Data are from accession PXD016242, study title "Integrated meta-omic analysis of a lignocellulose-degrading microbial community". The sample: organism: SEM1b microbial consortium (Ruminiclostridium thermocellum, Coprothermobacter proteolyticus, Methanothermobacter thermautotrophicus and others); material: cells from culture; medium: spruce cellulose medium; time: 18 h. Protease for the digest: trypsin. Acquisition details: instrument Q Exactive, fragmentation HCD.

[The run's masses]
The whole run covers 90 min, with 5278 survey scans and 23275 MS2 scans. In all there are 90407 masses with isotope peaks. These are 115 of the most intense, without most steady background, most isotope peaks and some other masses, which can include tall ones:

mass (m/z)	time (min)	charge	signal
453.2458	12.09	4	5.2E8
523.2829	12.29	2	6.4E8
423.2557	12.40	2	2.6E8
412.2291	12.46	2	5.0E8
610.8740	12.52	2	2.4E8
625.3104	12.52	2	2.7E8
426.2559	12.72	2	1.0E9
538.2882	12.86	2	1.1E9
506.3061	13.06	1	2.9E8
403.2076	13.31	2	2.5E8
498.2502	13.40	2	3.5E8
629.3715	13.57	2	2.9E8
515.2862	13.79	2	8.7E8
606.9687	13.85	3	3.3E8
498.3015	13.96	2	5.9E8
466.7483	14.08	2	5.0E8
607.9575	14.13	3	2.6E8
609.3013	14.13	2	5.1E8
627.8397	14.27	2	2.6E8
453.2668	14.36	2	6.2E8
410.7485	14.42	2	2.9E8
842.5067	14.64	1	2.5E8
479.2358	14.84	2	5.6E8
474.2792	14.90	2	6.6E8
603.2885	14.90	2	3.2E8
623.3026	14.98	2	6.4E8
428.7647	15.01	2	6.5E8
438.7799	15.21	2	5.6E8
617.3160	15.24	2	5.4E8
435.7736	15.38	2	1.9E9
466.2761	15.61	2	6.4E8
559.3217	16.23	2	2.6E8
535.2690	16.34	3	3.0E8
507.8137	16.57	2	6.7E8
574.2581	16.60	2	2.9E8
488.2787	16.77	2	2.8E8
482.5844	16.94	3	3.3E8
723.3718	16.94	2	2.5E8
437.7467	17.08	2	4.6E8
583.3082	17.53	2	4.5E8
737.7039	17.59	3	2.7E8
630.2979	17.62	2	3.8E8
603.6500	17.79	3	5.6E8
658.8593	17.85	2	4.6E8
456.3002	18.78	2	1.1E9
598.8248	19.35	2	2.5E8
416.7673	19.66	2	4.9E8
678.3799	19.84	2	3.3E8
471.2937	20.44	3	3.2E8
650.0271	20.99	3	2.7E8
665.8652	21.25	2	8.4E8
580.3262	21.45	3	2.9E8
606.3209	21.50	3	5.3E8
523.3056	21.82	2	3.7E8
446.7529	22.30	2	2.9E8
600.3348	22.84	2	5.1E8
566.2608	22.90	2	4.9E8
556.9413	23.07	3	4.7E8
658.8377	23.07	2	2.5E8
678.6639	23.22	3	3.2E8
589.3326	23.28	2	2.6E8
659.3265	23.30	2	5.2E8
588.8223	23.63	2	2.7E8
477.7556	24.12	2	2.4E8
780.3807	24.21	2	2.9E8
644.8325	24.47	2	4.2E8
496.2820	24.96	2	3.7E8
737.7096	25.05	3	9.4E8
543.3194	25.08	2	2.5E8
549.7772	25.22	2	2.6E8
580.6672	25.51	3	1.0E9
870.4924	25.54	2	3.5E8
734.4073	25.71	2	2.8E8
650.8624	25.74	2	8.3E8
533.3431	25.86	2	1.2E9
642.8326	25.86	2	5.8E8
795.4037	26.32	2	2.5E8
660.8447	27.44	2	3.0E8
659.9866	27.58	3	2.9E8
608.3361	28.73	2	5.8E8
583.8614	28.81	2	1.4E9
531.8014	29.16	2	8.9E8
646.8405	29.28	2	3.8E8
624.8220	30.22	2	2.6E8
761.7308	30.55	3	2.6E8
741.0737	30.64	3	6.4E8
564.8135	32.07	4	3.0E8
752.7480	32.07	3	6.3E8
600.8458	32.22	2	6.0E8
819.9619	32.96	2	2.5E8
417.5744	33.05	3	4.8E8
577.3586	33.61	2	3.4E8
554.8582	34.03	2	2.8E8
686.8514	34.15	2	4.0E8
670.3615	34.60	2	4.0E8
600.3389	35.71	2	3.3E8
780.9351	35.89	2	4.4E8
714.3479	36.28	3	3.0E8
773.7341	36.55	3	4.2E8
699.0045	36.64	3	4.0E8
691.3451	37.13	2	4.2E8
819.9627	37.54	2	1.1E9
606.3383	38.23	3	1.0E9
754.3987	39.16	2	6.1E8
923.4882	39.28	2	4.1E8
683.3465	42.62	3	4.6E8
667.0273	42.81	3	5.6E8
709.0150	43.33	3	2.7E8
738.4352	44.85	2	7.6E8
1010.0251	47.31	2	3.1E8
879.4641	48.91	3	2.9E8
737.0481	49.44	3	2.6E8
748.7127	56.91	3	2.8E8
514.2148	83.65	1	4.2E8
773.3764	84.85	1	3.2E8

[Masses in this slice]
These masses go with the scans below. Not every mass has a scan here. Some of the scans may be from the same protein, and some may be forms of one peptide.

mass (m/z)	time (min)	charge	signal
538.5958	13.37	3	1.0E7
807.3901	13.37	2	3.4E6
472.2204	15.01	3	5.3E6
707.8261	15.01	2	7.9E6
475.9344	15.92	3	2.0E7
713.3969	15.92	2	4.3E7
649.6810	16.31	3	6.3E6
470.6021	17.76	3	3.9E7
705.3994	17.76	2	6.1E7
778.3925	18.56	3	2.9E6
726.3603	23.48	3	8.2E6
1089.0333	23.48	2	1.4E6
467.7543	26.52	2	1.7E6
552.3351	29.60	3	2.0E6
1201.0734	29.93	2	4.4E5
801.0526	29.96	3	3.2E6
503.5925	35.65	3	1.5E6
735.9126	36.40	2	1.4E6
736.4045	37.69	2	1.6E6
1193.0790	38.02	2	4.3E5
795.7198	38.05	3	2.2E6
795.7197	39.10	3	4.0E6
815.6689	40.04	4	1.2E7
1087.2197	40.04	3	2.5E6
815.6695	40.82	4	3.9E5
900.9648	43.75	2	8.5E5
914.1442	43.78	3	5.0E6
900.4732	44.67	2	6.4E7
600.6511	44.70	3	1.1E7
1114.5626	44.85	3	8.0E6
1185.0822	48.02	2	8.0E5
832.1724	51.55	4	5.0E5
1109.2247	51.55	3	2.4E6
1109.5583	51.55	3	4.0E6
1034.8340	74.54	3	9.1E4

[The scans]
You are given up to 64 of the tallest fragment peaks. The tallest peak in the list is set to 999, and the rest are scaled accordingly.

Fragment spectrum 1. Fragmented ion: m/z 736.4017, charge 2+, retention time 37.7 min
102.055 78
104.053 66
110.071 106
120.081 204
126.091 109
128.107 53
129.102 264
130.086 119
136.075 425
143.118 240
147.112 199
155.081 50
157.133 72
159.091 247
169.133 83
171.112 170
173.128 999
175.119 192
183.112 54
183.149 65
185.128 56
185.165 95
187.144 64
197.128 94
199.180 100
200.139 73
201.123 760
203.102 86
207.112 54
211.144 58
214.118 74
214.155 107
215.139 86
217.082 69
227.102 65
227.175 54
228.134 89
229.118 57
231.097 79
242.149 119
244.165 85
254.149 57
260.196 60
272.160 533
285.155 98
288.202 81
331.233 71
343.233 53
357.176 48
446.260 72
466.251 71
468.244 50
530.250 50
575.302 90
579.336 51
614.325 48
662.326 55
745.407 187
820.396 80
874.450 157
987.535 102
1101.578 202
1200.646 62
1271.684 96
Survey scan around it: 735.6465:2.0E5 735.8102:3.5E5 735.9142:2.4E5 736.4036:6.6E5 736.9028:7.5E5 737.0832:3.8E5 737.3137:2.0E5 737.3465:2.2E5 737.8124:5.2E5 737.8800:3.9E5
Plausible peptides:
* TVAVNLEGIEN(+0.98)ALK (confidence 0.99)
Source protein: Methyl-coenzyme M reductase I subunit beta (mcrB, O27236, Methanothermobacter thermautotrophicus)
Fragment ions: 102.055 imm(E), 129.102 y1-H2O, 130.086 y1-NH3, 143.118 int VA-CO, 147.112 y1, 157.133 int AL-CO, 171.112 int VA, 173.128 a2, 183.112 b2-H2O, 185.128 int AL, 200.139 int NL-CO, 201.123 b2, 214.118 int VN, 228.134 int NL, 244.165 a3, 254.149 b3-H2O, 260.196 y2, 272.160 b3, 285.155 int AVN, 331.233 y3, 357.176 int NLE, 446.260 y4, 468.244 b5-NH3, 575.302 y5, 745.407 y7, 874.450 y8, 987.535 y9, 1101.578 y10, 1200.646 y11, 1271.684 y12

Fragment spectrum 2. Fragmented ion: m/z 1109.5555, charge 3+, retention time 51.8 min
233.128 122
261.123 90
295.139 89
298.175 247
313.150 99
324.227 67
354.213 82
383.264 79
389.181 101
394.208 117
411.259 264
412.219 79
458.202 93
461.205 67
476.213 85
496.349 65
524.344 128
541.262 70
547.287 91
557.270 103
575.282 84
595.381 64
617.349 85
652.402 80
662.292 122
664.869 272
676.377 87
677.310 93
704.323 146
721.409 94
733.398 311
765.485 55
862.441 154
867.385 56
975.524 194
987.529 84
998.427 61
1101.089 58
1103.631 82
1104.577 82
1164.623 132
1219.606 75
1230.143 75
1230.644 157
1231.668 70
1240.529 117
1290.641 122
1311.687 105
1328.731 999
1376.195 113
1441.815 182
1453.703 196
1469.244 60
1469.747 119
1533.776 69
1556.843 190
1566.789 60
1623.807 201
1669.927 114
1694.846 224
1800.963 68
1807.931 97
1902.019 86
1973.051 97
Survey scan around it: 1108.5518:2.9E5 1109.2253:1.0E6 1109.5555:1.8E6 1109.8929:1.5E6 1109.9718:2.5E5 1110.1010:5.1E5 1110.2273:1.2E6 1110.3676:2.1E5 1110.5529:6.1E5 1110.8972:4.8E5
Plausible peptides:
* YPQSVEYMGANIATMLDIPQKLEGPGYALR selected as M+1 (confidence 0.99)
Source protein: Methyl-coenzyme M reductase I subunit beta (mcrB, O27236, Methanothermobacter thermautotrophicus)
Fragment ions: 233.128 a2, 261.123 b2, 295.139 int PQS-H2O, 313.150 int PQS, 354.213 int PQK, 389.181 b3, 412.219 int PQSV, 458.202 b4-H2O, 461.205 int TMLD, 476.213 b4, 541.262 int PQSVE, 547.287 a5, 557.270 b5-H2O, 575.282 b5, 664.869 y12++, 676.377 y6, 704.323 b6, 721.409 y13++, 733.398 y7, 862.441 y8, 867.385 b7, 975.524 y9, 998.427 b8, 1164.623 y22++, 1230.143 y23++, 1230.644 y23++ iso1, 1231.668 y11, 1240.529 b11, 1328.731 y12, 1376.195 y25++, 1441.815 y13, 1469.244 y27++, 1469.747 y27++ iso1, 1556.843 y14, 1669.927 y15, 1800.963 y16, 1902.019 y17, 1973.051 y18

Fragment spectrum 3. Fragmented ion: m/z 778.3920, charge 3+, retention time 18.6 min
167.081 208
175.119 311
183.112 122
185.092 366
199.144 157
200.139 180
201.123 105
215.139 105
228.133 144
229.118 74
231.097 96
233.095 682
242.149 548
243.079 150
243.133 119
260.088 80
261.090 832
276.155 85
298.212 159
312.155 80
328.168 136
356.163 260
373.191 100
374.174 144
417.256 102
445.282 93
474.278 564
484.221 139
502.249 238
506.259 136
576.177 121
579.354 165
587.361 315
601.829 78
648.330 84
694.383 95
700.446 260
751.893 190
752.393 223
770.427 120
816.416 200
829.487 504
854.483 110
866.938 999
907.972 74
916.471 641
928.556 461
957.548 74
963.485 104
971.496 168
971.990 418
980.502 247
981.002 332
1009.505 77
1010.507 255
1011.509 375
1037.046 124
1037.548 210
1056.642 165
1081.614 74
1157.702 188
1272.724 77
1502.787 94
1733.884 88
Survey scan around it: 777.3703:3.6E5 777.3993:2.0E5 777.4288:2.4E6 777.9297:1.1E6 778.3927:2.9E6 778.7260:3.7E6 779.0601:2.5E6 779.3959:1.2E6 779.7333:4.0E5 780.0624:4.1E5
Plausible peptides:
* EMIQVTEDDDTKVELLGGGKR (confidence 0.99)
Source protein: Methyl-coenzyme M reductase I subunit beta (mcrB, O27236, Methanothermobacter thermautotrophicus)
Fragment ions: 175.119 y1, 183.112 int VT-H2O, 200.139 int QV-CO, 201.123 int VT, 215.139 int EL-CO, 228.133 int QV, 229.118 int VE, 231.097 int TE, 233.095 a2, 242.149 int IQ, 243.079 b2-H2O, 243.133 int EL, 261.090 b2, 356.163 b3-H2O, 373.191 int MIQ, 374.174 b3, 417.256 y4, 474.278 y5, 484.221 b4-H2O, 579.354 y11++, 587.361 y6, 694.383 y13++, 700.446 y7, 751.893 y14++, 752.393 y14++ iso1, 816.416 y15++, 829.487 y8, 866.938 y16++, 916.471 y17++, 928.556 y9, 971.496 y18-H2O++, 971.990 y18-NH3++, 980.502 y18++, 981.002 y18++ iso1, 1037.046 y19++, 1037.548 y19++ iso1, 1056.642 y10, 1157.702 y11, 1272.724 y12, 1502.787 y14

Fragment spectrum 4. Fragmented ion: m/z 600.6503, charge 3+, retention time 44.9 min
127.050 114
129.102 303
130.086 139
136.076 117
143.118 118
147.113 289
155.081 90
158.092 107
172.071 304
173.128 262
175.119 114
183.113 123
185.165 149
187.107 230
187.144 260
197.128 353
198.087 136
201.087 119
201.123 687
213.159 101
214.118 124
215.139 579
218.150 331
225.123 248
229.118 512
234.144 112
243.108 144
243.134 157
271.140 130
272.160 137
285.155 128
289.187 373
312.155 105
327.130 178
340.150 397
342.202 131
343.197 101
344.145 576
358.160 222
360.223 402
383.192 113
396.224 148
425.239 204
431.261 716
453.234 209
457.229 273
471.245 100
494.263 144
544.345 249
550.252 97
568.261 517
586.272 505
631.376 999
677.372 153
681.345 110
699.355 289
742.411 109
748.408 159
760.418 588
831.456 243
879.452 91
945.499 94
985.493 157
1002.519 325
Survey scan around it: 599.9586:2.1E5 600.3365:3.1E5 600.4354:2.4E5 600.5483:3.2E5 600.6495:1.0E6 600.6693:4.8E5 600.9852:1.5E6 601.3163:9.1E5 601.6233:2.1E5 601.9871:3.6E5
Plausible peptides:
* ELDLDIVGNAESIAAAAK (confidence 0.99)
Source protein: Methyl-coenzyme M reductase I subunit beta (mcrB, O27236, Methanothermobacter thermautotrophicus)
Fragment ions: 129.102 y1-H2O, 130.086 y1-NH3, 147.113 y1, 172.071 int GN, 185.165 int IV-CO, 201.087 int AE, 201.123 y2-NH3, 213.159 int IV, 214.118 int AAA, 215.139 a2, 218.150 y2, 225.123 b2-H2O, 229.118 int LD, 243.108 int GNA, 243.134 b2, 271.140 int VGN, 272.160 y3-NH3, 285.155 int AAAA, 289.187 y3, 340.150 b3-H2O, 342.202 int LDL, 343.197 y4-NH3, 344.145 int DLD, 358.160 b3, 360.223 y4, 431.261 y5, 453.234 b4-H2O, 457.229 int LDLD, 471.245 b4, 544.345 y6, 568.261 b5-H2O, 586.272 b5, 631.376 y7, 681.345 b6-H2O, 699.355 b6, 742.411 y8-H2O, 760.418 y8, 831.456 y9, 945.499 y10, 985.493 y11-NH3, 1002.519 y11

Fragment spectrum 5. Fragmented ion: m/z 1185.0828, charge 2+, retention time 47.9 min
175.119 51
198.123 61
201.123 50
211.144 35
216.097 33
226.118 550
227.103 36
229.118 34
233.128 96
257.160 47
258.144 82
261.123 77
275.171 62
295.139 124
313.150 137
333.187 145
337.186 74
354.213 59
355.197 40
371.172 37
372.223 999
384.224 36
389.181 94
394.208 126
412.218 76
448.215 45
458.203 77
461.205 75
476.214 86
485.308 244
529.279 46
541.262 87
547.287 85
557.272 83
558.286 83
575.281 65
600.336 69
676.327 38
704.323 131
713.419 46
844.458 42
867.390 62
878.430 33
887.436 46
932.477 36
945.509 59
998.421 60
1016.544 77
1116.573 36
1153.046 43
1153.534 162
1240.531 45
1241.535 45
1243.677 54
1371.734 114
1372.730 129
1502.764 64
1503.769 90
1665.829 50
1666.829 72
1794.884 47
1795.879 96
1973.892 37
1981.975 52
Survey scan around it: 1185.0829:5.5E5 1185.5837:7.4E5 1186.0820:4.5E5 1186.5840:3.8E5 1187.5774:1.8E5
Plausible peptides:
* YPQSVEYMGANIATMLDIPQK (confidence 0.99)
Source protein: Methyl-coenzyme M reductase I subunit beta (mcrB, O27236, Methanothermobacter thermautotrophicus)
Fragment ions: 198.123 int PQ-CO, 201.123 int VE-CO, 211.144 int IP, 216.097 int QS, 226.118 int PQ, 229.118 int VE, 233.128 a2, 257.160 y2-H2O, 258.144 y2-NH3, 261.123 b2, 275.171 y2, 295.139 int PQS-H2O, 313.150 int PQS, 354.213 y3-H2O, 355.197 y3-NH3, 371.172 b3-H2O, 372.223 y3, 389.181 b3, 412.218 int PQSV, 448.215 a4, 458.203 b4-H2O, 461.205 int TMLD, 476.214 b4, 485.308 y4, 541.262 int PQSVE, 547.287 a5, 557.272 b5-H2O, 575.281 b5, 600.336 y5, 676.327 a6, 704.323 b6, 713.419 y6, 844.458 y7, 867.390 b7, 945.509 y8, 998.421 b8, 1016.544 y9, 1240.531 b11, 1241.535 b11 iso1, 1243.677 y11, 1371.734 y13, 1372.730 y13 iso1, 1502.764 y14, 1503.769 y14 iso1, 1665.829 y15, 1666.829 y15 iso1, 1794.884 y16, 1795.879 y16 iso1

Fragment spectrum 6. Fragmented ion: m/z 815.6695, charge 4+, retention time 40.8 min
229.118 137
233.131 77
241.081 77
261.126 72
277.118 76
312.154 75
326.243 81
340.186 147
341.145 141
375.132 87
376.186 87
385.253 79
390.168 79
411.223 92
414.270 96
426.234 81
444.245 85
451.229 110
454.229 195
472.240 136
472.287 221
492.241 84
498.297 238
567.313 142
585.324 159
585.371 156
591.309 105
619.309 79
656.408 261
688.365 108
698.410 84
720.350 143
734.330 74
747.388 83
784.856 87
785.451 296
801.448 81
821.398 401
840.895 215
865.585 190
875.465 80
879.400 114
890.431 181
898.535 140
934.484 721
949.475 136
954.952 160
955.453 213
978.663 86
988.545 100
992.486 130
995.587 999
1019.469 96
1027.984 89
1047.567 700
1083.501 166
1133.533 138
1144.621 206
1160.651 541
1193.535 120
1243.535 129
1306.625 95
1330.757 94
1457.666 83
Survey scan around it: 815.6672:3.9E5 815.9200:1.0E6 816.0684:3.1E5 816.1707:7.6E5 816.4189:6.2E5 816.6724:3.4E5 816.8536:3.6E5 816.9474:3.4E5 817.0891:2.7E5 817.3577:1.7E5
Plausible peptides:
* FEDKVDLYDDRGNLVEEQVPLEALSPLR (confidence 0.99)
Source protein: Methyl-coenzyme M reductase I subunit beta (mcrB, O27236, Methanothermobacter thermautotrophicus)
Fragment ions: 277.118 b2, 340.186 int PLE, 385.253 y3, 411.223 int PLEA, 454.229 int EQVP, 472.240 int EDKV, 472.287 y4, 498.297 y9++, 585.371 y5, 591.309 a5, 619.309 b5, 656.408 y6, 734.330 b6, 785.451 y7, 840.895 b14++, 890.431 b15++, 898.535 y8, 954.952 b16++, 955.453 b16++ iso1, 995.587 y9, 1019.469 b17++, 1083.501 b18++

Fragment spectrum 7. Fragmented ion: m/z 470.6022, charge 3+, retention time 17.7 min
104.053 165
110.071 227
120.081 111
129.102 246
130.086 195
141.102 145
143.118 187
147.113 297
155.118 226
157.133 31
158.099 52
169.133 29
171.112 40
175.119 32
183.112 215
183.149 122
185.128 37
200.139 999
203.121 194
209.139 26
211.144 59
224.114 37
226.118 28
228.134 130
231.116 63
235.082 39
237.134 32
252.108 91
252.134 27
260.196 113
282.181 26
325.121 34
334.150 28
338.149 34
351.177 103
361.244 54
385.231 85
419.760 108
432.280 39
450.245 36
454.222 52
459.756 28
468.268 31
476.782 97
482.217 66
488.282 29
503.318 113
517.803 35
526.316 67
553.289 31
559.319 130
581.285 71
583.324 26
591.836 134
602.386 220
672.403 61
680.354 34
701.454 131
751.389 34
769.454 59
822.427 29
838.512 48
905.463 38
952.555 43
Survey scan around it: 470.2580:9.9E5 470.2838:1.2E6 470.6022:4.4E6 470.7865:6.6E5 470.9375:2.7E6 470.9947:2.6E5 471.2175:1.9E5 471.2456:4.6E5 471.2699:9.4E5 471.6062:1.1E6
Plausible peptides:
* NIMVNHVVAATLK (confidence 0.99)
Source protein: Methyl-coenzyme M reductase I subunit beta (mcrB, O27236, Methanothermobacter thermautotrophicus)
Fragment ions: 104.053 imm(M), 110.071 imm(H), 129.102 y1-H2O, 130.086 y1-NH3, 143.118 int VA-CO, 147.113 y1, 171.112 int VA, 200.139 a2, 203.121 int MV-CO, 209.139 int HV-CO, 224.114 int NH-CO, 228.134 b2, 231.116 int MV, 237.134 int HV, 252.108 int NH, 260.196 y2, 351.177 int VNH, 361.244 y3, 419.760 y8++, 432.280 y4, 450.245 int VNHV, 468.268 y9-NH3++, 476.782 y9++, 482.217 int MVNH, 503.318 y5, 517.803 y10-NH3++, 526.316 y10++, 583.324 y11-NH3++, 591.836 y11++, 602.386 y6, 701.454 y7, 838.512 y8, 952.555 y9

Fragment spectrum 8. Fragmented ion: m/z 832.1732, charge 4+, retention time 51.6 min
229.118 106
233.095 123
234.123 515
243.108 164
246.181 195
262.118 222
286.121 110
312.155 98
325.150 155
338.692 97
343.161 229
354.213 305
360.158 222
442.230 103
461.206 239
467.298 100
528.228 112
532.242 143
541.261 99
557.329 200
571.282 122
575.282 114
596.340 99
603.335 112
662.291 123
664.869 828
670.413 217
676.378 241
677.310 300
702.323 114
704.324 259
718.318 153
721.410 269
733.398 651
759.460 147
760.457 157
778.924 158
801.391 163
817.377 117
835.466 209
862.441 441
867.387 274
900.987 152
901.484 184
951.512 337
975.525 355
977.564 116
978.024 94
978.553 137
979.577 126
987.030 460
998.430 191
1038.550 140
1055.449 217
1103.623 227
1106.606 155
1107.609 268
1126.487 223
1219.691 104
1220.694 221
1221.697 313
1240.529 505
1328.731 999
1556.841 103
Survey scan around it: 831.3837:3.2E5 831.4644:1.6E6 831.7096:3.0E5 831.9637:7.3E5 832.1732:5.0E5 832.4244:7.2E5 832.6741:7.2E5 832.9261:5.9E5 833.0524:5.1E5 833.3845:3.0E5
Against scan 5, this peptide measures about 956.51 Da heavier. Recurring here: scan 5's b5, b6, b7, b8 and b11. Moved by the same mass: scan 5's y3 to 1328.731 (y12 here), y5 to 1556.841 (y14 here).
Plausible peptides:
* YPQSVEYMGANIATMLDIPQKLEGPGYALR (confidence 0.90)
* PYQSVEYMGANIATMLDIPQKLEGPGYALR (confidence 0.05)
Source protein: Methyl-coenzyme M reductase I subunit beta (mcrB, O27236, Methanothermobacter thermautotrophicus)
Fragment ions (best match): 229.118 int VE, 233.095 int TM, 243.108 int GAN, 338.692 y6++, 354.213 int PQK, 360.158 int MLD, 461.206 int TMLD, 467.298 int IPQK, 541.261 int PQSVE, 575.282 b5, 596.340 int PQKLE, 664.869 y12++, 676.378 y6, 704.324 b6, 721.410 y13++, 733.398 y7, 778.924 y14++, 835.466 y15++, 862.441 y8, 867.387 b7, 900.987 y16++, 901.484 y16++ iso1, 951.512 y17++, 975.525 y9, 978.024 y18-H2O++, 987.030 y18++, 998.430 b8, 1055.449 b9, 1103.623 y10, 1126.487 b10, 1240.529 b11, 1328.731 y12, 1556.841 y14

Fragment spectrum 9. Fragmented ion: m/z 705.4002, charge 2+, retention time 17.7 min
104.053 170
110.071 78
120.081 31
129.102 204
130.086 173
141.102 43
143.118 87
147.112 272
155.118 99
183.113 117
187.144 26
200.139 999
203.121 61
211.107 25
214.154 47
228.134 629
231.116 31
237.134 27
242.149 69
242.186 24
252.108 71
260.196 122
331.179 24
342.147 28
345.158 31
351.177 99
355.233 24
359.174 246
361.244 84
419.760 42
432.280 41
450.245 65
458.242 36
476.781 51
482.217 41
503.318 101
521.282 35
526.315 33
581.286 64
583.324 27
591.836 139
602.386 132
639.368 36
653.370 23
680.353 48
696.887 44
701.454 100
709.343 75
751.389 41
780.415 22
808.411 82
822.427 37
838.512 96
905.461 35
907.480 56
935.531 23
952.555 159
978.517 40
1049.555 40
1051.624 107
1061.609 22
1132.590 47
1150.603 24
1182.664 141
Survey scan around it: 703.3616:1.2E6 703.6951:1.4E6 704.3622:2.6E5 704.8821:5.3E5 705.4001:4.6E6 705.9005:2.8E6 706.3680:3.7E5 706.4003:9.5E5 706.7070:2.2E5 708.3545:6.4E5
Same neutral mass as scan 7, in a different charge state and at about the same time. The peaks in common include scan 7's y6, y7, y8, y8++, y9, y9++, y10++ and y11++.
Plausible peptides:
* NIMVNHVVAATLK (confidence 0.99)
Source protein: Methyl-coenzyme M reductase I subunit beta (mcrB, O27236, Methanothermobacter thermautotrophicus)
Fragment ions: 104.053 imm(M), 110.071 imm(H), 129.102 y1-H2O, 130.086 y1-NH3, 147.112 y1, 200.139 a2, 203.121 int MV-CO, 211.107 b2-NH3, 228.134 b2, 231.116 int MV, 237.134 int HV, 242.149 int VAA, 242.186 y2-H2O, 252.108 int NH, 260.196 y2, 331.179 a3, 342.147 b3-NH3, 345.158 int MVN, 351.177 int VNH, 359.174 b3, 361.244 y3, 419.760 y8++, 432.280 y4, 450.245 int VNHV, 458.242 b4, 476.781 y9++, 482.217 int MVNH, 503.318 y5, 526.315 y10++, 583.324 y11-NH3++, 591.836 y11++, 602.386 y6, 639.368 y12-H2O++, 696.887 prec-NH3++, 701.454 y7, 709.343 b6, 780.415 a7, 808.411 b7, 838.512 y8, 907.480 b8, 935.531 y9-NH3, 952.555 y9, 978.517 b9, 1049.555 b10, 1051.624 y10, 1132.590 b11-H2O, 1150.603 b11, 1182.664 y11

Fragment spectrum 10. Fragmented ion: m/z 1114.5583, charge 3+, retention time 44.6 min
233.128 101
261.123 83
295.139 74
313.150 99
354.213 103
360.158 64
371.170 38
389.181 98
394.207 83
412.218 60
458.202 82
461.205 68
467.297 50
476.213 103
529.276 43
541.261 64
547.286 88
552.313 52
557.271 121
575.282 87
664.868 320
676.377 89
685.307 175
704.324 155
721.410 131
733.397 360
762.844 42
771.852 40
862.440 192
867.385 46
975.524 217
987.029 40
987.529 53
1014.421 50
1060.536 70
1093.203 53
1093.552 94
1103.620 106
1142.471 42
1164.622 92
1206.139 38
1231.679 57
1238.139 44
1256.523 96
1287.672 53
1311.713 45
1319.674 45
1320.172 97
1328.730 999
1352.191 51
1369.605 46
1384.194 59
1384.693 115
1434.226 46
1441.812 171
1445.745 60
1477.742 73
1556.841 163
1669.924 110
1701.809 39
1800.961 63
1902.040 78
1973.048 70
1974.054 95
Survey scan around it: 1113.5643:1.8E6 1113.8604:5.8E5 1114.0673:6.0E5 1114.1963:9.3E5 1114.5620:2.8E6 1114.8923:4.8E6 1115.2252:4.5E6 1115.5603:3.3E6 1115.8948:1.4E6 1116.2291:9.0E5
Relative to scan 8, this peptide measures about 15.99 Da heavier. The peaks in common include scan 8's y8, y9, y10, y12, y12++, y13++, y14 and y18++. Moved by the same mass: that scan's b8 to 1014.421, b10 to 1142.471, b11 to 1256.523.
Plausible peptides:
* YPQSVEYM(+15.99)GANIATMLDIPQKLEGPGYALR (confidence 0.98)
Source protein: Methyl-coenzyme M reductase I subunit beta (mcrB, O27236, Methanothermobacter thermautotrophicus)
Fragment ions: 233.128 a2, 261.123 b2, 295.139 int PQS-H2O, 313.150 int PQS, 354.213 int PQK, 360.158 int MLD, 371.170 b3-H2O, 389.181 b3, 412.218 int PQSV, 458.202 b4-H2O, 461.205 int TMLD, 467.297 int IPQK, 476.213 b4, 541.261 int PQSVE, 547.286 a5, 552.313 y10++, 557.271 b5-H2O, 575.282 b5, 664.868 y12++, 676.377 y6, 704.324 b6, 721.410 y13++, 733.397 y7, 862.440 y8, 867.385 b7, 975.524 y9, 987.029 y18++, 987.529 y18++ iso1, 1014.421 b8, 1103.620 y10, 1142.471 b10, 1164.622 y22++, 1206.139 y23-CH4SO++, 1231.679 y11, 1238.139 y23++, 1256.523 b11, 1287.672 y24-CH4SO++, 1311.713 y12-NH3, 1319.674 y24++, 1320.172 y24++ iso1, 1328.730 y12, 1352.191 y25-CH4SO++, 1369.605 b12, 1384.194 y25++, 1384.693 y25++ iso1, 1441.812 y13, 1556.841 y14, 1669.924 y15, 1800.961 y16, 1973.048 y18, 1974.054 y18 iso1

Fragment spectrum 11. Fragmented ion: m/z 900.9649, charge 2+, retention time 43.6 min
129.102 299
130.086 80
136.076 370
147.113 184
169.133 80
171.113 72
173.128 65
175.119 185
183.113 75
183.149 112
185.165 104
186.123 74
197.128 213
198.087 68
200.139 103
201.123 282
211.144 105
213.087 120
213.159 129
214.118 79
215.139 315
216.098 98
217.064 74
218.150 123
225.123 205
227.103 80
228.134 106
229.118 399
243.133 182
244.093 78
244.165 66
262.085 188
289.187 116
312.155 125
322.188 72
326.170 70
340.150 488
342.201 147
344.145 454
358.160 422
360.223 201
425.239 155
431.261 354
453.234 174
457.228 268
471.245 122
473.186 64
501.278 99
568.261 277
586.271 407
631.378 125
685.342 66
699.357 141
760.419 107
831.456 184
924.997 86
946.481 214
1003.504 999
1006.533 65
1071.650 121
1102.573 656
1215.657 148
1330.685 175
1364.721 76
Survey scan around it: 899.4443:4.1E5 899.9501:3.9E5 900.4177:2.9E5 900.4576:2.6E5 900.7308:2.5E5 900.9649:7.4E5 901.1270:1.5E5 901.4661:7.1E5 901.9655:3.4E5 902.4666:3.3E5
Relative to scan 4, the neutral mass is about 0.99 Da heavier. The peaks in common include scan 4's y1, y2, y3, y4, y5, y7, y8 and y9. Moved by the same mass: that scan's y10 to 946.481, y11 to 1003.504.
Plausible peptides:
* ELDLDIVGN(+0.98)AESIAAAAK (confidence 0.99)
Source protein: Methyl-coenzyme M reductase I subunit beta (mcrB, O27236, Methanothermobacter thermautotrophicus)
Fragment ions: 129.102 y1-H2O, 130.086 y1-NH3, 147.113 y1, 185.165 int IV-CO, 200.139 y2-H2O, 201.123 y2-NH3, 213.159 int IV, 214.118 int AAA, 215.139 a2, 218.150 y2, 225.123 b2-H2O, 229.118 int LD, 243.133 b2, 244.093 int GN(+0.98)A, 289.187 y3, 340.150 b3-H2O, 342.201 int LDL, 344.145 int DLD, 358.160 b3, 360.223 y4, 431.261 y5, 453.234 b4-H2O, 457.228 int LDLD, 471.245 b4, 568.261 b5-H2O, 586.271 b5, 631.378 y7, 699.357 b6, 760.419 y8, 831.456 y9, 946.481 y10, 1003.504 y11, 1102.573 y12, 1215.657 y13, 1330.685 y14

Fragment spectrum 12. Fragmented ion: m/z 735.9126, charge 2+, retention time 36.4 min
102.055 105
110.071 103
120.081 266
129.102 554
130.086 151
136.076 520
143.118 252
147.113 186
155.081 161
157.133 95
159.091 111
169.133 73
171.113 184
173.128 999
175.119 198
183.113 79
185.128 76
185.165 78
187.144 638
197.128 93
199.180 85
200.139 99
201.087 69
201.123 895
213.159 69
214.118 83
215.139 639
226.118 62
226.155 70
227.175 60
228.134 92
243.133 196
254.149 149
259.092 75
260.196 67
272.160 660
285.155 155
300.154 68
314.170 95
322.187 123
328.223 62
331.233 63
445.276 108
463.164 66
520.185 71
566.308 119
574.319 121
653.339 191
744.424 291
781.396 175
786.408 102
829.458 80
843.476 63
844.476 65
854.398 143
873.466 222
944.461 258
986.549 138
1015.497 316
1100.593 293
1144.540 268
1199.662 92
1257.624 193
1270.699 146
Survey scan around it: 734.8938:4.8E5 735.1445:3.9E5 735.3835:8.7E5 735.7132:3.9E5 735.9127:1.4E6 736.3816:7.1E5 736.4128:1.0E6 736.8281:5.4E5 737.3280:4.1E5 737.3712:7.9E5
Relative to scan 1, this peptide measures about 0.98 Da lighter. Shared peaks include scan 1's b2, b3, y1, y2 and y3. Moved by the same mass: scan 1's y4 to 445.276, y5 to 574.319, y7 to 744.424, y8 to 873.466, y9 to 986.549.
Plausible peptides:
* TVAVNLEGIENALK (confidence 0.99)
Source protein: Methyl-coenzyme M reductase I subunit beta (mcrB, O27236, Methanothermobacter thermautotrophicus)
Fragment ions: 102.055 imm(E), 129.102 y1-H2O, 130.086 y1-NH3, 147.113 y1, 173.128 a2, 183.113 b2-H2O, 201.123 b2, 254.149 b3-H2O, 260.196 y2, 272.160 b3, 285.155 int AVN, 300.154 int LEG, 331.233 y3, 445.276 y4, 574.319 y5, 744.424 y7, 873.466 y8, 986.549 y9, 1100.593 y10, 1199.662 y11, 1270.699 y12

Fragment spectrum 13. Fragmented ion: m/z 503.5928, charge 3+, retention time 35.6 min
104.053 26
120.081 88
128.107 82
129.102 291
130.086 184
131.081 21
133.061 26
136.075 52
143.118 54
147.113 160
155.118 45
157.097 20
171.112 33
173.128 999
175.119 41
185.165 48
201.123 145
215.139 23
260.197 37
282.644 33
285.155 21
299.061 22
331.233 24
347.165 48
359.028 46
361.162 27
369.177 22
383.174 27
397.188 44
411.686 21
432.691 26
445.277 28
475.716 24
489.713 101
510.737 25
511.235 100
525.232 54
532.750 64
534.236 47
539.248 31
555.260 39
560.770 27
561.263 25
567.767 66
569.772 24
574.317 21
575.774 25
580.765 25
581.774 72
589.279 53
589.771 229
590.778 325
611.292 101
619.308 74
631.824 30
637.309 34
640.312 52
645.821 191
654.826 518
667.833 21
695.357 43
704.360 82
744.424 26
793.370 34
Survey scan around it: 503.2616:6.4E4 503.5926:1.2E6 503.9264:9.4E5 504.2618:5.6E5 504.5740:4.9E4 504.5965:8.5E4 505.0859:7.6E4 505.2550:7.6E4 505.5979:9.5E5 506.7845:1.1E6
Relative to scan 12, the neutral mass is about 37.95 Da heavier. Recurring here: that scan's b2, y1, y2, y3, y4, y5 and y7.
Plausible peptides:
* TVAVNLEGIENALK with a calcium ion in place of two protons (+37.947 Da); the site is not settled (confidence 0.90)
Source protein: Methyl-coenzyme M reductase I subunit beta (mcrB, O27236, Methanothermobacter thermautotrophicus)
Fragment ions: 129.102 y1-H2O, 130.086 y1-NH3, 143.118 int VA-CO, 147.113 y1, 171.112 int VA, 173.128 a2, 201.123 b2, 260.197 y2, 285.155 int AVN, 331.233 y3, 445.277 y4, 560.770 y10-H2O++, 561.263 y10-NH3++, 569.772 y10++, 574.317 y5, 619.308 y11++, 645.821 y12-H2O++, 654.826 y12++, 695.357 y13-H2O++, 704.360 y13++, 744.424 y7

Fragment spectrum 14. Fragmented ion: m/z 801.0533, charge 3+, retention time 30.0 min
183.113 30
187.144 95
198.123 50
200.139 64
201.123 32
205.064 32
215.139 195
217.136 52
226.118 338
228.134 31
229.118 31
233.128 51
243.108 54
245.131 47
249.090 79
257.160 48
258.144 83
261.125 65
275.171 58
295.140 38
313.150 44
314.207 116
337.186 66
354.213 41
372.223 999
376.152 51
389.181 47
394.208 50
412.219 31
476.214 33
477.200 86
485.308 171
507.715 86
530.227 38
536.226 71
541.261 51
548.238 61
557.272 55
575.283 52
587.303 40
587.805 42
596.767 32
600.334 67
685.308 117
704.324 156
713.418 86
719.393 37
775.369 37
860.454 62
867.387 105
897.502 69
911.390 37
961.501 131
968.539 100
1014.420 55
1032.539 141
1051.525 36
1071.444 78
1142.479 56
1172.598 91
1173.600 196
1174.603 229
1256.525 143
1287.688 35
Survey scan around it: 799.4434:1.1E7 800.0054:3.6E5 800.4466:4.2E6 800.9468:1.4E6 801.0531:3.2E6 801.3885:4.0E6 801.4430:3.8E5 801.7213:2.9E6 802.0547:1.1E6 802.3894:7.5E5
Relative to scan 5, the neutral mass is about 31.99 Da heavier. The peaks in common include scan 5's b5, b6, b7, y2, y3, y4, y5 and y6.
Plausible peptides:
* YPQSVEYM(+15.99)GANIATM(+15.99)LDIPQK (confidence 0.98)
Source protein: Methyl-coenzyme M reductase I subunit beta (mcrB, O27236, Methanothermobacter thermautotrophicus)
Fragment ions: 198.123 int PQ-CO, 200.139 int NI-CO, 201.123 int VE-CO, 205.064 int M(+15.99)G, 226.118 int PQ, 228.134 int NI, 229.118 int VE, 233.128 a2, 243.108 int GAN, 249.090 int TM(+15.99), 257.160 y2-H2O, 258.144 y2-NH3, 261.125 b2, 275.171 y2, 295.140 int PQS-H2O, 313.150 int PQS, 354.213 y3-H2O, 372.223 y3, 376.152 int M(+15.99)LD, 389.181 b3, 412.219 int PQSV, 476.214 b4, 477.200 int TM(+15.99)LD, 485.308 y4, 541.261 int PQSVE, 557.272 b5-H2O, 575.283 b5, 600.334 y5, 704.324 b6, 713.418 y6, 860.454 y7, 867.387 b7, 897.502 y8-CH4SO, 961.501 y8, 968.539 y9-CH4SO, 1014.420 b8, 1032.539 y9, 1071.444 b9, 1142.479 b10, 1256.525 b11

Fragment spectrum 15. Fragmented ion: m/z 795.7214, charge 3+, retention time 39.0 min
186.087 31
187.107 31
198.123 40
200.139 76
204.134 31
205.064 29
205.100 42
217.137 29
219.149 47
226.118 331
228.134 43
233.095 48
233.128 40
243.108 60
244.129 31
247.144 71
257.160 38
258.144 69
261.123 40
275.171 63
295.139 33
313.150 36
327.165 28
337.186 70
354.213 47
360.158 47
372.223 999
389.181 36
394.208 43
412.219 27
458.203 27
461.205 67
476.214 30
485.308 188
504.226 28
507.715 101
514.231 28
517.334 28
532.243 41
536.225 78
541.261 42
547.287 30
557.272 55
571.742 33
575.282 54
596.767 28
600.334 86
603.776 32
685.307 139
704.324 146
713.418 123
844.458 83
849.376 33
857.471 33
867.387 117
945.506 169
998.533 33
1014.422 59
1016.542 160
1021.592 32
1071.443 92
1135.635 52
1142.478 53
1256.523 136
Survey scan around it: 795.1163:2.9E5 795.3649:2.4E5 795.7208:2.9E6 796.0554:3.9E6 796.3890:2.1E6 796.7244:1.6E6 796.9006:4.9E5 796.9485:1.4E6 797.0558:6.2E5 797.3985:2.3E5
Relative to scan 14, this peptide measures about 16.00 Da lighter. Shared peaks include scan 14's b9, b10, b11, y2, y3, y4, y5 and y6. Moved by the same mass: scan 14's y7 to 844.458, y8 to 945.506, y9 to 1016.542.
Plausible peptides:
* YPQSVEYM(+15.99)GANIATMLDIPQK (confidence 0.95)
Source protein: Methyl-coenzyme M reductase I subunit beta (mcrB, O27236, Methanothermobacter thermautotrophicus)
Fragment ions: 186.087 int AN, 187.107 int SV, 198.123 int PQ-CO, 200.139 int NI-CO, 205.064 int M(+15.99)G, 205.100 int TM-CO, 226.118 int PQ, 228.134 int NI, 233.095 int TM, 233.128 a2, 243.108 int GAN, 257.160 y2-H2O, 258.144 y2-NH3, 261.123 b2, 275.171 y2, 295.139 int PQS-H2O, 313.150 int PQS, 354.213 y3-H2O, 360.158 int MLD, 372.223 y3, 389.181 b3, 412.219 int PQSV, 458.203 b4-H2O, 461.205 int TMLD, 476.214 b4, 485.308 y4, 541.261 int PQSVE, 547.287 a5, 557.272 b5-H2O, 575.282 b5, 600.334 y5, 704.324 b6, 713.418 y6, 844.458 y7, 849.376 b7-H2O, 867.387 b7, 945.506 y8, 998.533 y9-H2O, 1014.422 b8, 1016.542 y9, 1071.443 b9, 1142.478 b10, 1256.523 b11

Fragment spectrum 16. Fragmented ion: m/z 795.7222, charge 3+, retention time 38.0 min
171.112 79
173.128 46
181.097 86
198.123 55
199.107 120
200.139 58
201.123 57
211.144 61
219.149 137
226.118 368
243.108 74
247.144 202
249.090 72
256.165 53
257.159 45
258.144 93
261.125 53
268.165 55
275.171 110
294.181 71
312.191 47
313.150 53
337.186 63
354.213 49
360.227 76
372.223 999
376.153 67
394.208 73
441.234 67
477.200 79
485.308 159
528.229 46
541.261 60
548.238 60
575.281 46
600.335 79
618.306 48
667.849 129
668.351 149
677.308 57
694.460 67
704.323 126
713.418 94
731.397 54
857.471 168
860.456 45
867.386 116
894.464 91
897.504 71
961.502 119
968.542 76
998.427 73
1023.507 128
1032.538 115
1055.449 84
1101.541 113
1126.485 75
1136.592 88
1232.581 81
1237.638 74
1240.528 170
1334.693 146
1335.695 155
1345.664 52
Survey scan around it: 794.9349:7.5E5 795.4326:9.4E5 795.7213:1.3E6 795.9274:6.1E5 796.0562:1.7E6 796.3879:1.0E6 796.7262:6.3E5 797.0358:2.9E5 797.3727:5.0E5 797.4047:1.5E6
The same precursor as scan 15. A modification may sit on another residue here, which would move the fragments between the two sites. Recurring here: scan 15's b5, b6, b7, y2, y3, y4, y5 and y6.
Plausible peptides:
* YPQSVEYMGANIATM(+15.99)LDIPQK (confidence 0.99)
Source protein: Methyl-coenzyme M reductase I subunit beta (mcrB, O27236, Methanothermobacter thermautotrophicus)
Fragment ions: 243.108 int GAN, 257.159 y2-H2O, 258.144 y2-NH3, 261.125 b2, 275.171 y2, 313.150 int PQS, 354.213 y3-H2O, 372.223 y3, 376.153 int M(+15.99)LD, 477.200 int TM(+15.99)LD, 485.308 y4, 541.261 int PQSVE, 575.281 b5, 600.335 y5, 704.323 b6, 713.418 y6, 860.456 y7, 867.386 b7, 897.504 y8-CH4SO, 961.502 y8, 968.542 y9-CH4SO, 998.427 b8, 1032.538 y9, 1055.449 b9, 1126.485 b10, 1240.528 b11

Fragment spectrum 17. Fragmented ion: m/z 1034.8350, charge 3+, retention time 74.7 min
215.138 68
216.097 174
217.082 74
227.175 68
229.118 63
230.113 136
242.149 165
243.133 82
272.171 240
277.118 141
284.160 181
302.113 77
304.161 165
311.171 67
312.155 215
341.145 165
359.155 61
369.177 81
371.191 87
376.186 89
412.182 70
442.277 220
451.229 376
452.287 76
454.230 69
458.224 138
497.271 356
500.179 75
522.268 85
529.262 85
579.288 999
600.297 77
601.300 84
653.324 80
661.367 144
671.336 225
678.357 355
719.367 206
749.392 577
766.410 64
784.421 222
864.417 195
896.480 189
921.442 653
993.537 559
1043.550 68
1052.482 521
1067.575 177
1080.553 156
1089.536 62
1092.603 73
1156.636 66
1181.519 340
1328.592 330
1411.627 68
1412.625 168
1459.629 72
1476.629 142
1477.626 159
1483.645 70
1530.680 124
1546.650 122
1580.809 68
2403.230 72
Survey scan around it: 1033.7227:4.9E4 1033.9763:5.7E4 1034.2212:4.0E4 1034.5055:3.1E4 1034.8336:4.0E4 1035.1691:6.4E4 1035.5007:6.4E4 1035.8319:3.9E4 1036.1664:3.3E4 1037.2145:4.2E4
Plausible peptides:
* NTLQ(+0.98)AAALSTILEQTAM(+15.99)FEMGDAVGAFER (confidence 0.55)
* N(+0.98)TLQAAALSTILEQTAM(+15.99)FEMGDAVGAFER (confidence 0.45)
Source protein: Methyl-coenzyme M reductase I subunit beta (mcrB, O27236, Methanothermobacter thermautotrophicus)
Fragment ions (best match): 215.138 int TL, 216.097 b2, 227.175 int IL, 230.113 int QT, 243.133 int LQ(+0.98), 277.118 int FE, 304.161 y2, 311.171 b3-H2O, 312.155 b3-NH3, 341.145 int EQT-H2O, 359.155 int EQT, 371.191 int LEQ, 451.229 y3, 458.224 b4, 522.268 y4, 529.262 b5, 579.288 y5, 600.297 b6, 653.324 b7-H2O, 671.336 b7, 678.357 y6, 749.392 y7, 766.410 b8-H2O, 784.421 b8, 864.417 y8, 921.442 y9, 1052.482 y10, 1067.575 b11-H2O, 1181.519 y11, 1328.592 y12, 1411.627 y13-CH4SO, 1546.650 y14

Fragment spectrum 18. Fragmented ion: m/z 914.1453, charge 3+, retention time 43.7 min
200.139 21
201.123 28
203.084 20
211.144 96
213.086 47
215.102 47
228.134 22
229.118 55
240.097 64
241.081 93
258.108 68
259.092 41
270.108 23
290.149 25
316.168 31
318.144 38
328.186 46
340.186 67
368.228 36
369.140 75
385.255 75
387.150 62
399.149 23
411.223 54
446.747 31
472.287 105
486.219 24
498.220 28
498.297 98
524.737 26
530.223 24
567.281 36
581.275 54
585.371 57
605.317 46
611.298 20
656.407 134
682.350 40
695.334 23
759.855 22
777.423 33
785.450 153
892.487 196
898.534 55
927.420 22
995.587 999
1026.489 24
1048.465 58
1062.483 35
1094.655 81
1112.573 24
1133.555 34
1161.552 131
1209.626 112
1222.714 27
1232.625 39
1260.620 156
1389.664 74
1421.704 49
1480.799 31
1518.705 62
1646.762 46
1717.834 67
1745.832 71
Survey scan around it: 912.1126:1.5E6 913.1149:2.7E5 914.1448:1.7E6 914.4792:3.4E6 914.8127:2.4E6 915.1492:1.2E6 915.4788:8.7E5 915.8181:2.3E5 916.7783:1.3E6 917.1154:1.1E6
Compared with scan 6, this peptide measures about 519.23 Da lighter. Recurring here: that scan's y3, y4, y5, y6, y7, y8, y9 and y9++. Moved by the same mass, divided by the ion's charge: scan 6's b6 to 215.102 (b2 here), b14++ to 581.275 (b10++ here), b16++ to 695.334 (b12++ here), b17++ to 759.855 (b13++ here).
Plausible peptides:
* VDLYDDRGNLVEEQVPLEALSPLR (confidence 0.99)
Source protein: Methyl-coenzyme M reductase I subunit beta (mcrB, O27236, Methanothermobacter thermautotrophicus)
Fragment ions: 201.123 int LS, 211.144 int PL, 215.102 b2, 228.134 y4-NH3++, 229.118 int DL, 240.097 int EQ-H2O, 241.081 int EE-H2O, 258.108 int EQ, 259.092 int EE, 328.186 b3, 340.186 int PLE, 368.228 y3-NH3, 369.140 int EEQ-H2O, 385.255 y3, 387.150 int EEQ, 411.223 int PLEA, 472.287 y4, 486.219 int VEEQ, 498.297 y9++, 524.737 b9++, 581.275 b10++, 585.371 y5, 656.407 y6, 695.334 b12++, 759.855 b13++, 785.450 y7, 898.534 y8, 995.587 y9, 1048.465 b9, 1094.655 y10, 1133.555 a10, 1161.552 b10, 1222.714 y11, 1232.625 a11, 1260.620 b11, 1389.664 b12, 1480.799 y13, 1518.705 b13, 1646.762 b14, 1717.834 a15, 1745.832 b15

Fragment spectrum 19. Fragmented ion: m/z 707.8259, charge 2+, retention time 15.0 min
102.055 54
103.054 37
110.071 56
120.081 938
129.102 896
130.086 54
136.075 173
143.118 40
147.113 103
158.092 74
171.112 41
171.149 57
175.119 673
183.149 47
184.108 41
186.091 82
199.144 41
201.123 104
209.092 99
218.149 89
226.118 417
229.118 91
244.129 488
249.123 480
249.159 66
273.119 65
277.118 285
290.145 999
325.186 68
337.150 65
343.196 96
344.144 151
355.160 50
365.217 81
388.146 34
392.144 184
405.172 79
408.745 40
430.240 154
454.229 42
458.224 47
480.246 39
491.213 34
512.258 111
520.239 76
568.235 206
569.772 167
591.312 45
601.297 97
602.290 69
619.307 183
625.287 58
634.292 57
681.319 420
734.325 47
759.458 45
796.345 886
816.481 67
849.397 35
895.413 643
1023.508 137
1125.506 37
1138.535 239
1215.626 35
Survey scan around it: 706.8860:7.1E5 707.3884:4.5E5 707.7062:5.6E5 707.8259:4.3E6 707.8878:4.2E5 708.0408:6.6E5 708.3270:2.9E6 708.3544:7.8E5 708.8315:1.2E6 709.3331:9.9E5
Plausible peptides:
* FEDKVDLYDDR (confidence 0.99)
Source protein: Methyl-coenzyme M reductase I subunit beta (mcrB, O27236, Methanothermobacter thermautotrophicus)
Fragment ions: 102.055 imm(E), 120.081 imm(F), 136.075 imm(Y), 158.092 y1-NH3, 175.119 y1, 201.123 int DL-CO, 229.118 int DL, 244.129 int DK, 249.123 a2, 273.119 y2-NH3, 277.118 b2, 290.145 y2, 343.196 int DKV, 388.146 y3-NH3, 392.144 b3, 405.172 y3, 458.224 int DKVD, 512.258 y8++, 520.239 b4, 568.235 y4, 569.772 y9++, 591.312 a5, 601.297 b5-H2O, 619.307 b5, 625.287 y10-H2O++, 634.292 y10++, 681.319 y5, 796.345 y6, 895.413 y7, 1023.508 y8, 1125.506 b9, 1138.535 y9

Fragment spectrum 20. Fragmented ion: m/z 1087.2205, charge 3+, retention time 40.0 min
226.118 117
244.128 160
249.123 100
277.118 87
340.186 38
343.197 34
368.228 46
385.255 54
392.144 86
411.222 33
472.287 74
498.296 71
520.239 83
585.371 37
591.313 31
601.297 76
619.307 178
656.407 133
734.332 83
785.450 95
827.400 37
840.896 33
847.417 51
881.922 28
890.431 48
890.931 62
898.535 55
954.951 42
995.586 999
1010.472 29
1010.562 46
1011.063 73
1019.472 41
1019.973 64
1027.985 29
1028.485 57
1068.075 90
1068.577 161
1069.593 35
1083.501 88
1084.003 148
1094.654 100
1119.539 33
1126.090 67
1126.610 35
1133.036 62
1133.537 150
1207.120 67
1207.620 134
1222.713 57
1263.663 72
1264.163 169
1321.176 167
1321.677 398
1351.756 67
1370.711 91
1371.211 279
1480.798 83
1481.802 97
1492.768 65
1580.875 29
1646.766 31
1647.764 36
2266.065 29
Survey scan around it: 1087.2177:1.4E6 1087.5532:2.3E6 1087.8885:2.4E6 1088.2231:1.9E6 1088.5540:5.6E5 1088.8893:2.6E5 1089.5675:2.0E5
The same neutral mass as scan 6, in a different charge state. The peaks in common include that scan's y3, y4, y5, y6, y7, y8, y9 and y9++.
Plausible peptides:
* FEDKVDLYDDRGNLVEEQVPLEALSPLR (confidence 0.99)
Source protein: Methyl-coenzyme M reductase I subunit beta (mcrB, O27236, Methanothermobacter thermautotrophicus)
Fragment ions: 244.128 int DK, 249.123 a2, 277.118 b2, 340.186 int PLE, 343.197 int DKV, 368.228 y3-NH3, 385.255 y3, 392.144 b3, 411.222 int PLEA, 472.287 y4, 498.296 y9++, 520.239 b4, 585.371 y5, 591.313 a5, 601.297 b5-H2O, 619.307 b5, 656.407 y6, 734.332 b6, 785.450 y7, 840.896 b14++, 847.417 b7, 881.922 b15-NH3++, 890.431 b15++, 890.931 b15++ iso1, 898.535 y8, 954.951 b16++, 995.586 y9, 1010.472 b8, 1010.562 y18++, 1011.063 y18++ iso1, 1019.472 b17++, 1019.973 b17++ iso1, 1068.075 y19++, 1068.577 y19++ iso1, 1083.501 b18++, 1084.003 b18++ iso1, 1094.654 y10, 1133.036 b19++, 1133.537 b19++ iso1, 1207.120 y21++, 1207.620 y21++ iso1, 1222.713 y11, 1263.663 y22++, 1264.163 y22++ iso1, 1321.176 y23++, 1321.677 y23++ iso1, 1351.756 y12, 1370.711 y24++, 1371.211 y24++ iso1, 1480.798 y13, 1481.802 y13 iso1

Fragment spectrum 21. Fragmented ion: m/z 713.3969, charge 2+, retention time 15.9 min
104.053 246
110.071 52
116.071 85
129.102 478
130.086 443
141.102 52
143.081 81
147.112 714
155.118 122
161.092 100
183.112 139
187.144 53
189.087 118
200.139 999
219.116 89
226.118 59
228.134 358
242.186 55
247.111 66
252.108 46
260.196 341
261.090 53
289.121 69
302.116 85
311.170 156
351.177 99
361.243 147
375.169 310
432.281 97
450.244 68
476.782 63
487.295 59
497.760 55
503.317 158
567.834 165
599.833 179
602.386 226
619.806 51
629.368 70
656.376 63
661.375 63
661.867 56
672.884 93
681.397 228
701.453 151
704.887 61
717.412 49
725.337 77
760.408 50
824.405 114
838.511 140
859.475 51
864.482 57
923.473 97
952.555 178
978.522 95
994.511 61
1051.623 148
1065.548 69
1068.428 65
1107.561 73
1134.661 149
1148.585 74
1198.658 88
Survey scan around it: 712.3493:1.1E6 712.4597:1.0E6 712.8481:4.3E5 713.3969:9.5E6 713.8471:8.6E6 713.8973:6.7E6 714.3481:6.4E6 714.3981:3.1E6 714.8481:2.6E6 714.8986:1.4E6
Compared with scan 9, this peptide measures about 15.99 Da heavier. Recurring here: scan 9's y4, y5, y6, y7, y8, y9, y9++ and y10. Moved by the same mass: that scan's b3 to 375.169, b6 to 725.337, b7 to 824.405, b8 to 923.473, b9 to 994.511.
Plausible peptides:
* NIM(+15.99)VNHVVAATLK (confidence 0.99)
Source protein: Methyl-coenzyme M reductase I subunit beta (mcrB, O27236, Methanothermobacter thermautotrophicus)
Fragment ions: 104.053 imm(M), 110.071 imm(H), 129.102 y1-H2O, 130.086 y1-NH3, 143.081 int AA, 147.112 y1, 200.139 a2, 219.116 int M(+15.99)V-CO, 228.134 b2, 242.186 y2-H2O, 247.111 int M(+15.99)V, 252.108 int NH, 260.196 y2, 311.170 b3-CH4SO, 351.177 int VNH, 361.243 y3, 375.169 b3, 432.281 y4, 450.244 int VNHV, 476.782 y9++, 497.760 b9++, 503.317 y5, 567.834 y11-CH4SO++, 599.833 y11++, 602.386 y6, 656.376 y12++, 681.397 prec-CH4SO++, 701.453 y7, 704.887 prec-NH3++, 725.337 b6, 760.408 b7-CH4SO, 824.405 b7, 838.511 y8, 859.475 b8-CH4SO, 923.473 b8, 952.555 y9, 994.511 b9, 1051.623 y10, 1065.548 b10, 1134.661 y11-CH4SO, 1148.585 b11-H2O, 1198.658 y11
Probable co-eluting peptide: STMENFDKDVLK (2+, m/z 713.85): 189.087 b2, 717.412 y6, 864.482 y7, 978.522 y8, 1068.428 b9, 1107.561 y9

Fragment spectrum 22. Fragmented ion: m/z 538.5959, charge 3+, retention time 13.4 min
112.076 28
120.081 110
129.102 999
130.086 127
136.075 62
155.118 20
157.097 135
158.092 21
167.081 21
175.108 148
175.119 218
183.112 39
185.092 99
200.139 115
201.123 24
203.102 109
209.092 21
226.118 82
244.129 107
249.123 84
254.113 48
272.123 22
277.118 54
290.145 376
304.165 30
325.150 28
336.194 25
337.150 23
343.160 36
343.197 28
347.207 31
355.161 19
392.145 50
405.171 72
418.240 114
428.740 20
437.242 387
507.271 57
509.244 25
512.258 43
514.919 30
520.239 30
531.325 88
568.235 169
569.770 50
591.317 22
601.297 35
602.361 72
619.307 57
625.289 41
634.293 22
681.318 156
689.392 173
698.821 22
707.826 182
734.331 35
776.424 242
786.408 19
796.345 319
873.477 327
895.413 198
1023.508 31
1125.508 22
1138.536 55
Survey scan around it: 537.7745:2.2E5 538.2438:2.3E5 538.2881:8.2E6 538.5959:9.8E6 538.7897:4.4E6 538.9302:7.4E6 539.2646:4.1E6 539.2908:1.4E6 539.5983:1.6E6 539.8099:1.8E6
Against scan 19, this peptide measures about 199.13 Da heavier. Shared peaks include scan 19's y5, y6, y7, y8, y8++, y9, y9++ and y10++.
Plausible peptides:
* AKFEDKVDLYDDR (confidence 0.99)
Source protein: Methyl-coenzyme M reductase I subunit beta (mcrB, O27236, Methanothermobacter thermautotrophicus)
Fragment ions: 120.081 imm(F), 136.075 imm(Y), 158.092 y1-NH3, 175.119 y1, 183.112 b2-NH3, 200.139 b2, 290.145 y2, 343.197 int DKV, 347.207 b3, 392.145 int FED, 405.171 y3, 512.258 y8++, 514.919 y12+++, 520.239 int KFED, 568.235 y4, 569.770 y9++, 625.289 y10-H2O++, 634.293 y10++, 681.318 y5, 698.821 y11-H2O++, 707.826 y11++, 796.345 y6, 895.413 y7, 1023.508 y8, 1138.536 y9
Probable co-eluting peptide: TTPSSALGSVR (2+, m/z 538.29): 203.102 b2, 418.240 y4, 531.325 y5, 602.361 y6, 689.392 y7, 776.424 y8, 873.477 y9

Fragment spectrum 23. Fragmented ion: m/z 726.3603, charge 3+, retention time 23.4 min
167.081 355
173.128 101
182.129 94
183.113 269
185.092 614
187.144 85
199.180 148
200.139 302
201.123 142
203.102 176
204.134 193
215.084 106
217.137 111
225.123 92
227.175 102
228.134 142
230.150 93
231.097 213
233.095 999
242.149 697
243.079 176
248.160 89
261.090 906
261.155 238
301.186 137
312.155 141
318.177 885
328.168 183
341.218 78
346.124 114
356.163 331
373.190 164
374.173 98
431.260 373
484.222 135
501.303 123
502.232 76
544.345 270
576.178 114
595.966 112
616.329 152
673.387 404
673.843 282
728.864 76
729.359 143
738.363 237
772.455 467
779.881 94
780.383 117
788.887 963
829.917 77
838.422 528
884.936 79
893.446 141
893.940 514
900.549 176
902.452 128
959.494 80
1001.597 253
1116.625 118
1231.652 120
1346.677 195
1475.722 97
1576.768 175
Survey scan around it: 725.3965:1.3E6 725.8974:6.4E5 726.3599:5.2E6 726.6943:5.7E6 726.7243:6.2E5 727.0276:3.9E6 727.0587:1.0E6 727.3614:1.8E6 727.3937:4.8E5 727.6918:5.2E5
Against scan 3, this peptide measures about 156.10 Da lighter. Shared peaks include that scan's b2 and b3. Shifted by that mass: scan 3's y4 to 261.155 (y3 here), y5 to 318.177 (y4 here), y6 to 431.260 (y5 here), y7 to 544.345 (y6 here), y8 to 673.387 (y7 here).
Plausible peptides:
* EMIQVTEDDDTKVELLGGGK (confidence 0.99)
Source protein: Methyl-coenzyme M reductase I subunit beta (mcrB, O27236, Methanothermobacter thermautotrophicus)
Fragment ions: 173.128 int VT-CO, 183.113 int VT-H2O, 199.180 int LL-CO, 200.139 int QV-CO, 201.123 int VT, 203.102 int TE-CO, 204.134 y2, 227.175 int LL, 228.134 int QV, 230.150 int TK, 231.097 int TE, 233.095 a2, 242.149 int IQ, 243.079 b2-H2O, 261.090 b2, 261.155 y3, 318.177 y4, 341.218 int IQV, 346.124 int TED, 356.163 b3-H2O, 373.190 int MIQ, 374.173 b3, 431.260 y5, 484.222 b4-H2O, 501.303 y10++, 502.232 b4, 544.345 y6, 616.329 y12++, 673.387 y7, 673.843 y13++, 729.359 y14-H2O++, 738.363 y14++, 772.455 y8, 779.881 y15-H2O++, 780.383 y15-H2O++ iso1, 788.887 y15++, 838.422 y16++, 893.446 y17-H2O++, 893.940 y17-NH3++, 900.549 y9, 902.452 y17++, 1001.597 y10, 1116.625 y11, 1231.652 y12, 1346.677 y13, 1475.722 y14, 1576.768 y15

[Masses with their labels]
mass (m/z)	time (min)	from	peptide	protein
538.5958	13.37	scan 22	AKFEDKVDLYDDR	mcrB
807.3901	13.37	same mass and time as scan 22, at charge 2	AKFEDKVDLYDDR	mcrB
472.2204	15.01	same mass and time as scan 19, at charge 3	FEDKVDLYDDR	mcrB
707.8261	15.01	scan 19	FEDKVDLYDDR	mcrB
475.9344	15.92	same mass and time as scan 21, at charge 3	NIM(+15.99)VNHVVAATLK	mcrB
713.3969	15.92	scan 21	NIM(+15.99)VNHVVAATLK	mcrB
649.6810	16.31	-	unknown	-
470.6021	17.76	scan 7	NIMVNHVVAATLK	mcrB
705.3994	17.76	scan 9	NIMVNHVVAATLK	mcrB
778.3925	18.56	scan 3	EMIQVTEDDDTKVELLGGGKR	mcrB
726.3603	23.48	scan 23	EMIQVTEDDDTKVELLGGGK	mcrB
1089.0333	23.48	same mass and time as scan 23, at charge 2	EMIQVTEDDDTKVELLGGGK	mcrB
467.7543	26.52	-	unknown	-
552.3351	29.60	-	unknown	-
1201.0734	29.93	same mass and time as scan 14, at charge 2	YPQSVEYM(+15.99)GANIATM(+15.99)LDIPQK	mcrB
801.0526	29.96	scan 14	YPQSVEYM(+15.99)GANIATM(+15.99)LDIPQK	mcrB
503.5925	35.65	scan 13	TVAVNLEGIENALK, carrying a calcium ion in place of two protons (+37.947 Da) at an undetermined site	mcrB
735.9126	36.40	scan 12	TVAVNLEGIENALK	mcrB
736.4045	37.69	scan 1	TVAVNLEGIEN(+0.98)ALK	mcrB
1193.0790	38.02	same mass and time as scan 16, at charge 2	YPQSVEYMGANIATM(+15.99)LDIPQK	mcrB
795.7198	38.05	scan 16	YPQSVEYMGANIATM(+15.99)LDIPQK	mcrB
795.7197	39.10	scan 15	YPQSVEYM(+15.99)GANIATMLDIPQK	mcrB
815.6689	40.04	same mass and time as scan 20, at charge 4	FEDKVDLYDDRGNLVEEQVPLEALSPLR	mcrB
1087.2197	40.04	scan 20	FEDKVDLYDDRGNLVEEQVPLEALSPLR	mcrB
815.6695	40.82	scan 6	FEDKVDLYDDRGNLVEEQVPLEALSPLR	mcrB
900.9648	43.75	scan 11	ELDLDIVGN(+0.98)AESIAAAAK	mcrB
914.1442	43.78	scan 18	VDLYDDRGNLVEEQVPLEALSPLR	mcrB
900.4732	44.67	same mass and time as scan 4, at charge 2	ELDLDIVGNAESIAAAAK	mcrB
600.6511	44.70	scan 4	ELDLDIVGNAESIAAAAK	mcrB
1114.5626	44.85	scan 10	YPQSVEYM(+15.99)GANIATMLDIPQKLEGPGYALR	mcrB
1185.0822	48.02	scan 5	YPQSVEYMGANIATMLDIPQK	mcrB
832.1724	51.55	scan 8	YPQSVEYMGANIATMLDIPQKLEGPGYALR	mcrB
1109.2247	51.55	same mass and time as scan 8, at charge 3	YPQSVEYMGANIATMLDIPQKLEGPGYALR	mcrB
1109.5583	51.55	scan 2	YPQSVEYMGANIATMLDIPQKLEGPGYALR selected as M+1	mcrB
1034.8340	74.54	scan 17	NTLQ(+0.98)AAALSTILEQTAM(+15.99)FEMGDAVGAFER (site uncertain)	mcrB

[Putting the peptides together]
- Scans 1, 2, 3, 4, 5, 6, 7, 8, 9, 10, 11, 12, 13, 14, 15, 16, 17, 18, 19, 20, 21, 22 and 23: 12 peptides of Methyl-coenzyme M reductase I subunit beta (mcrB, O27236, Methanothermobacter thermautotrophicus). These scans cover residues 2-31, 45-58, 73-111 and 164-235 of its 443 residues.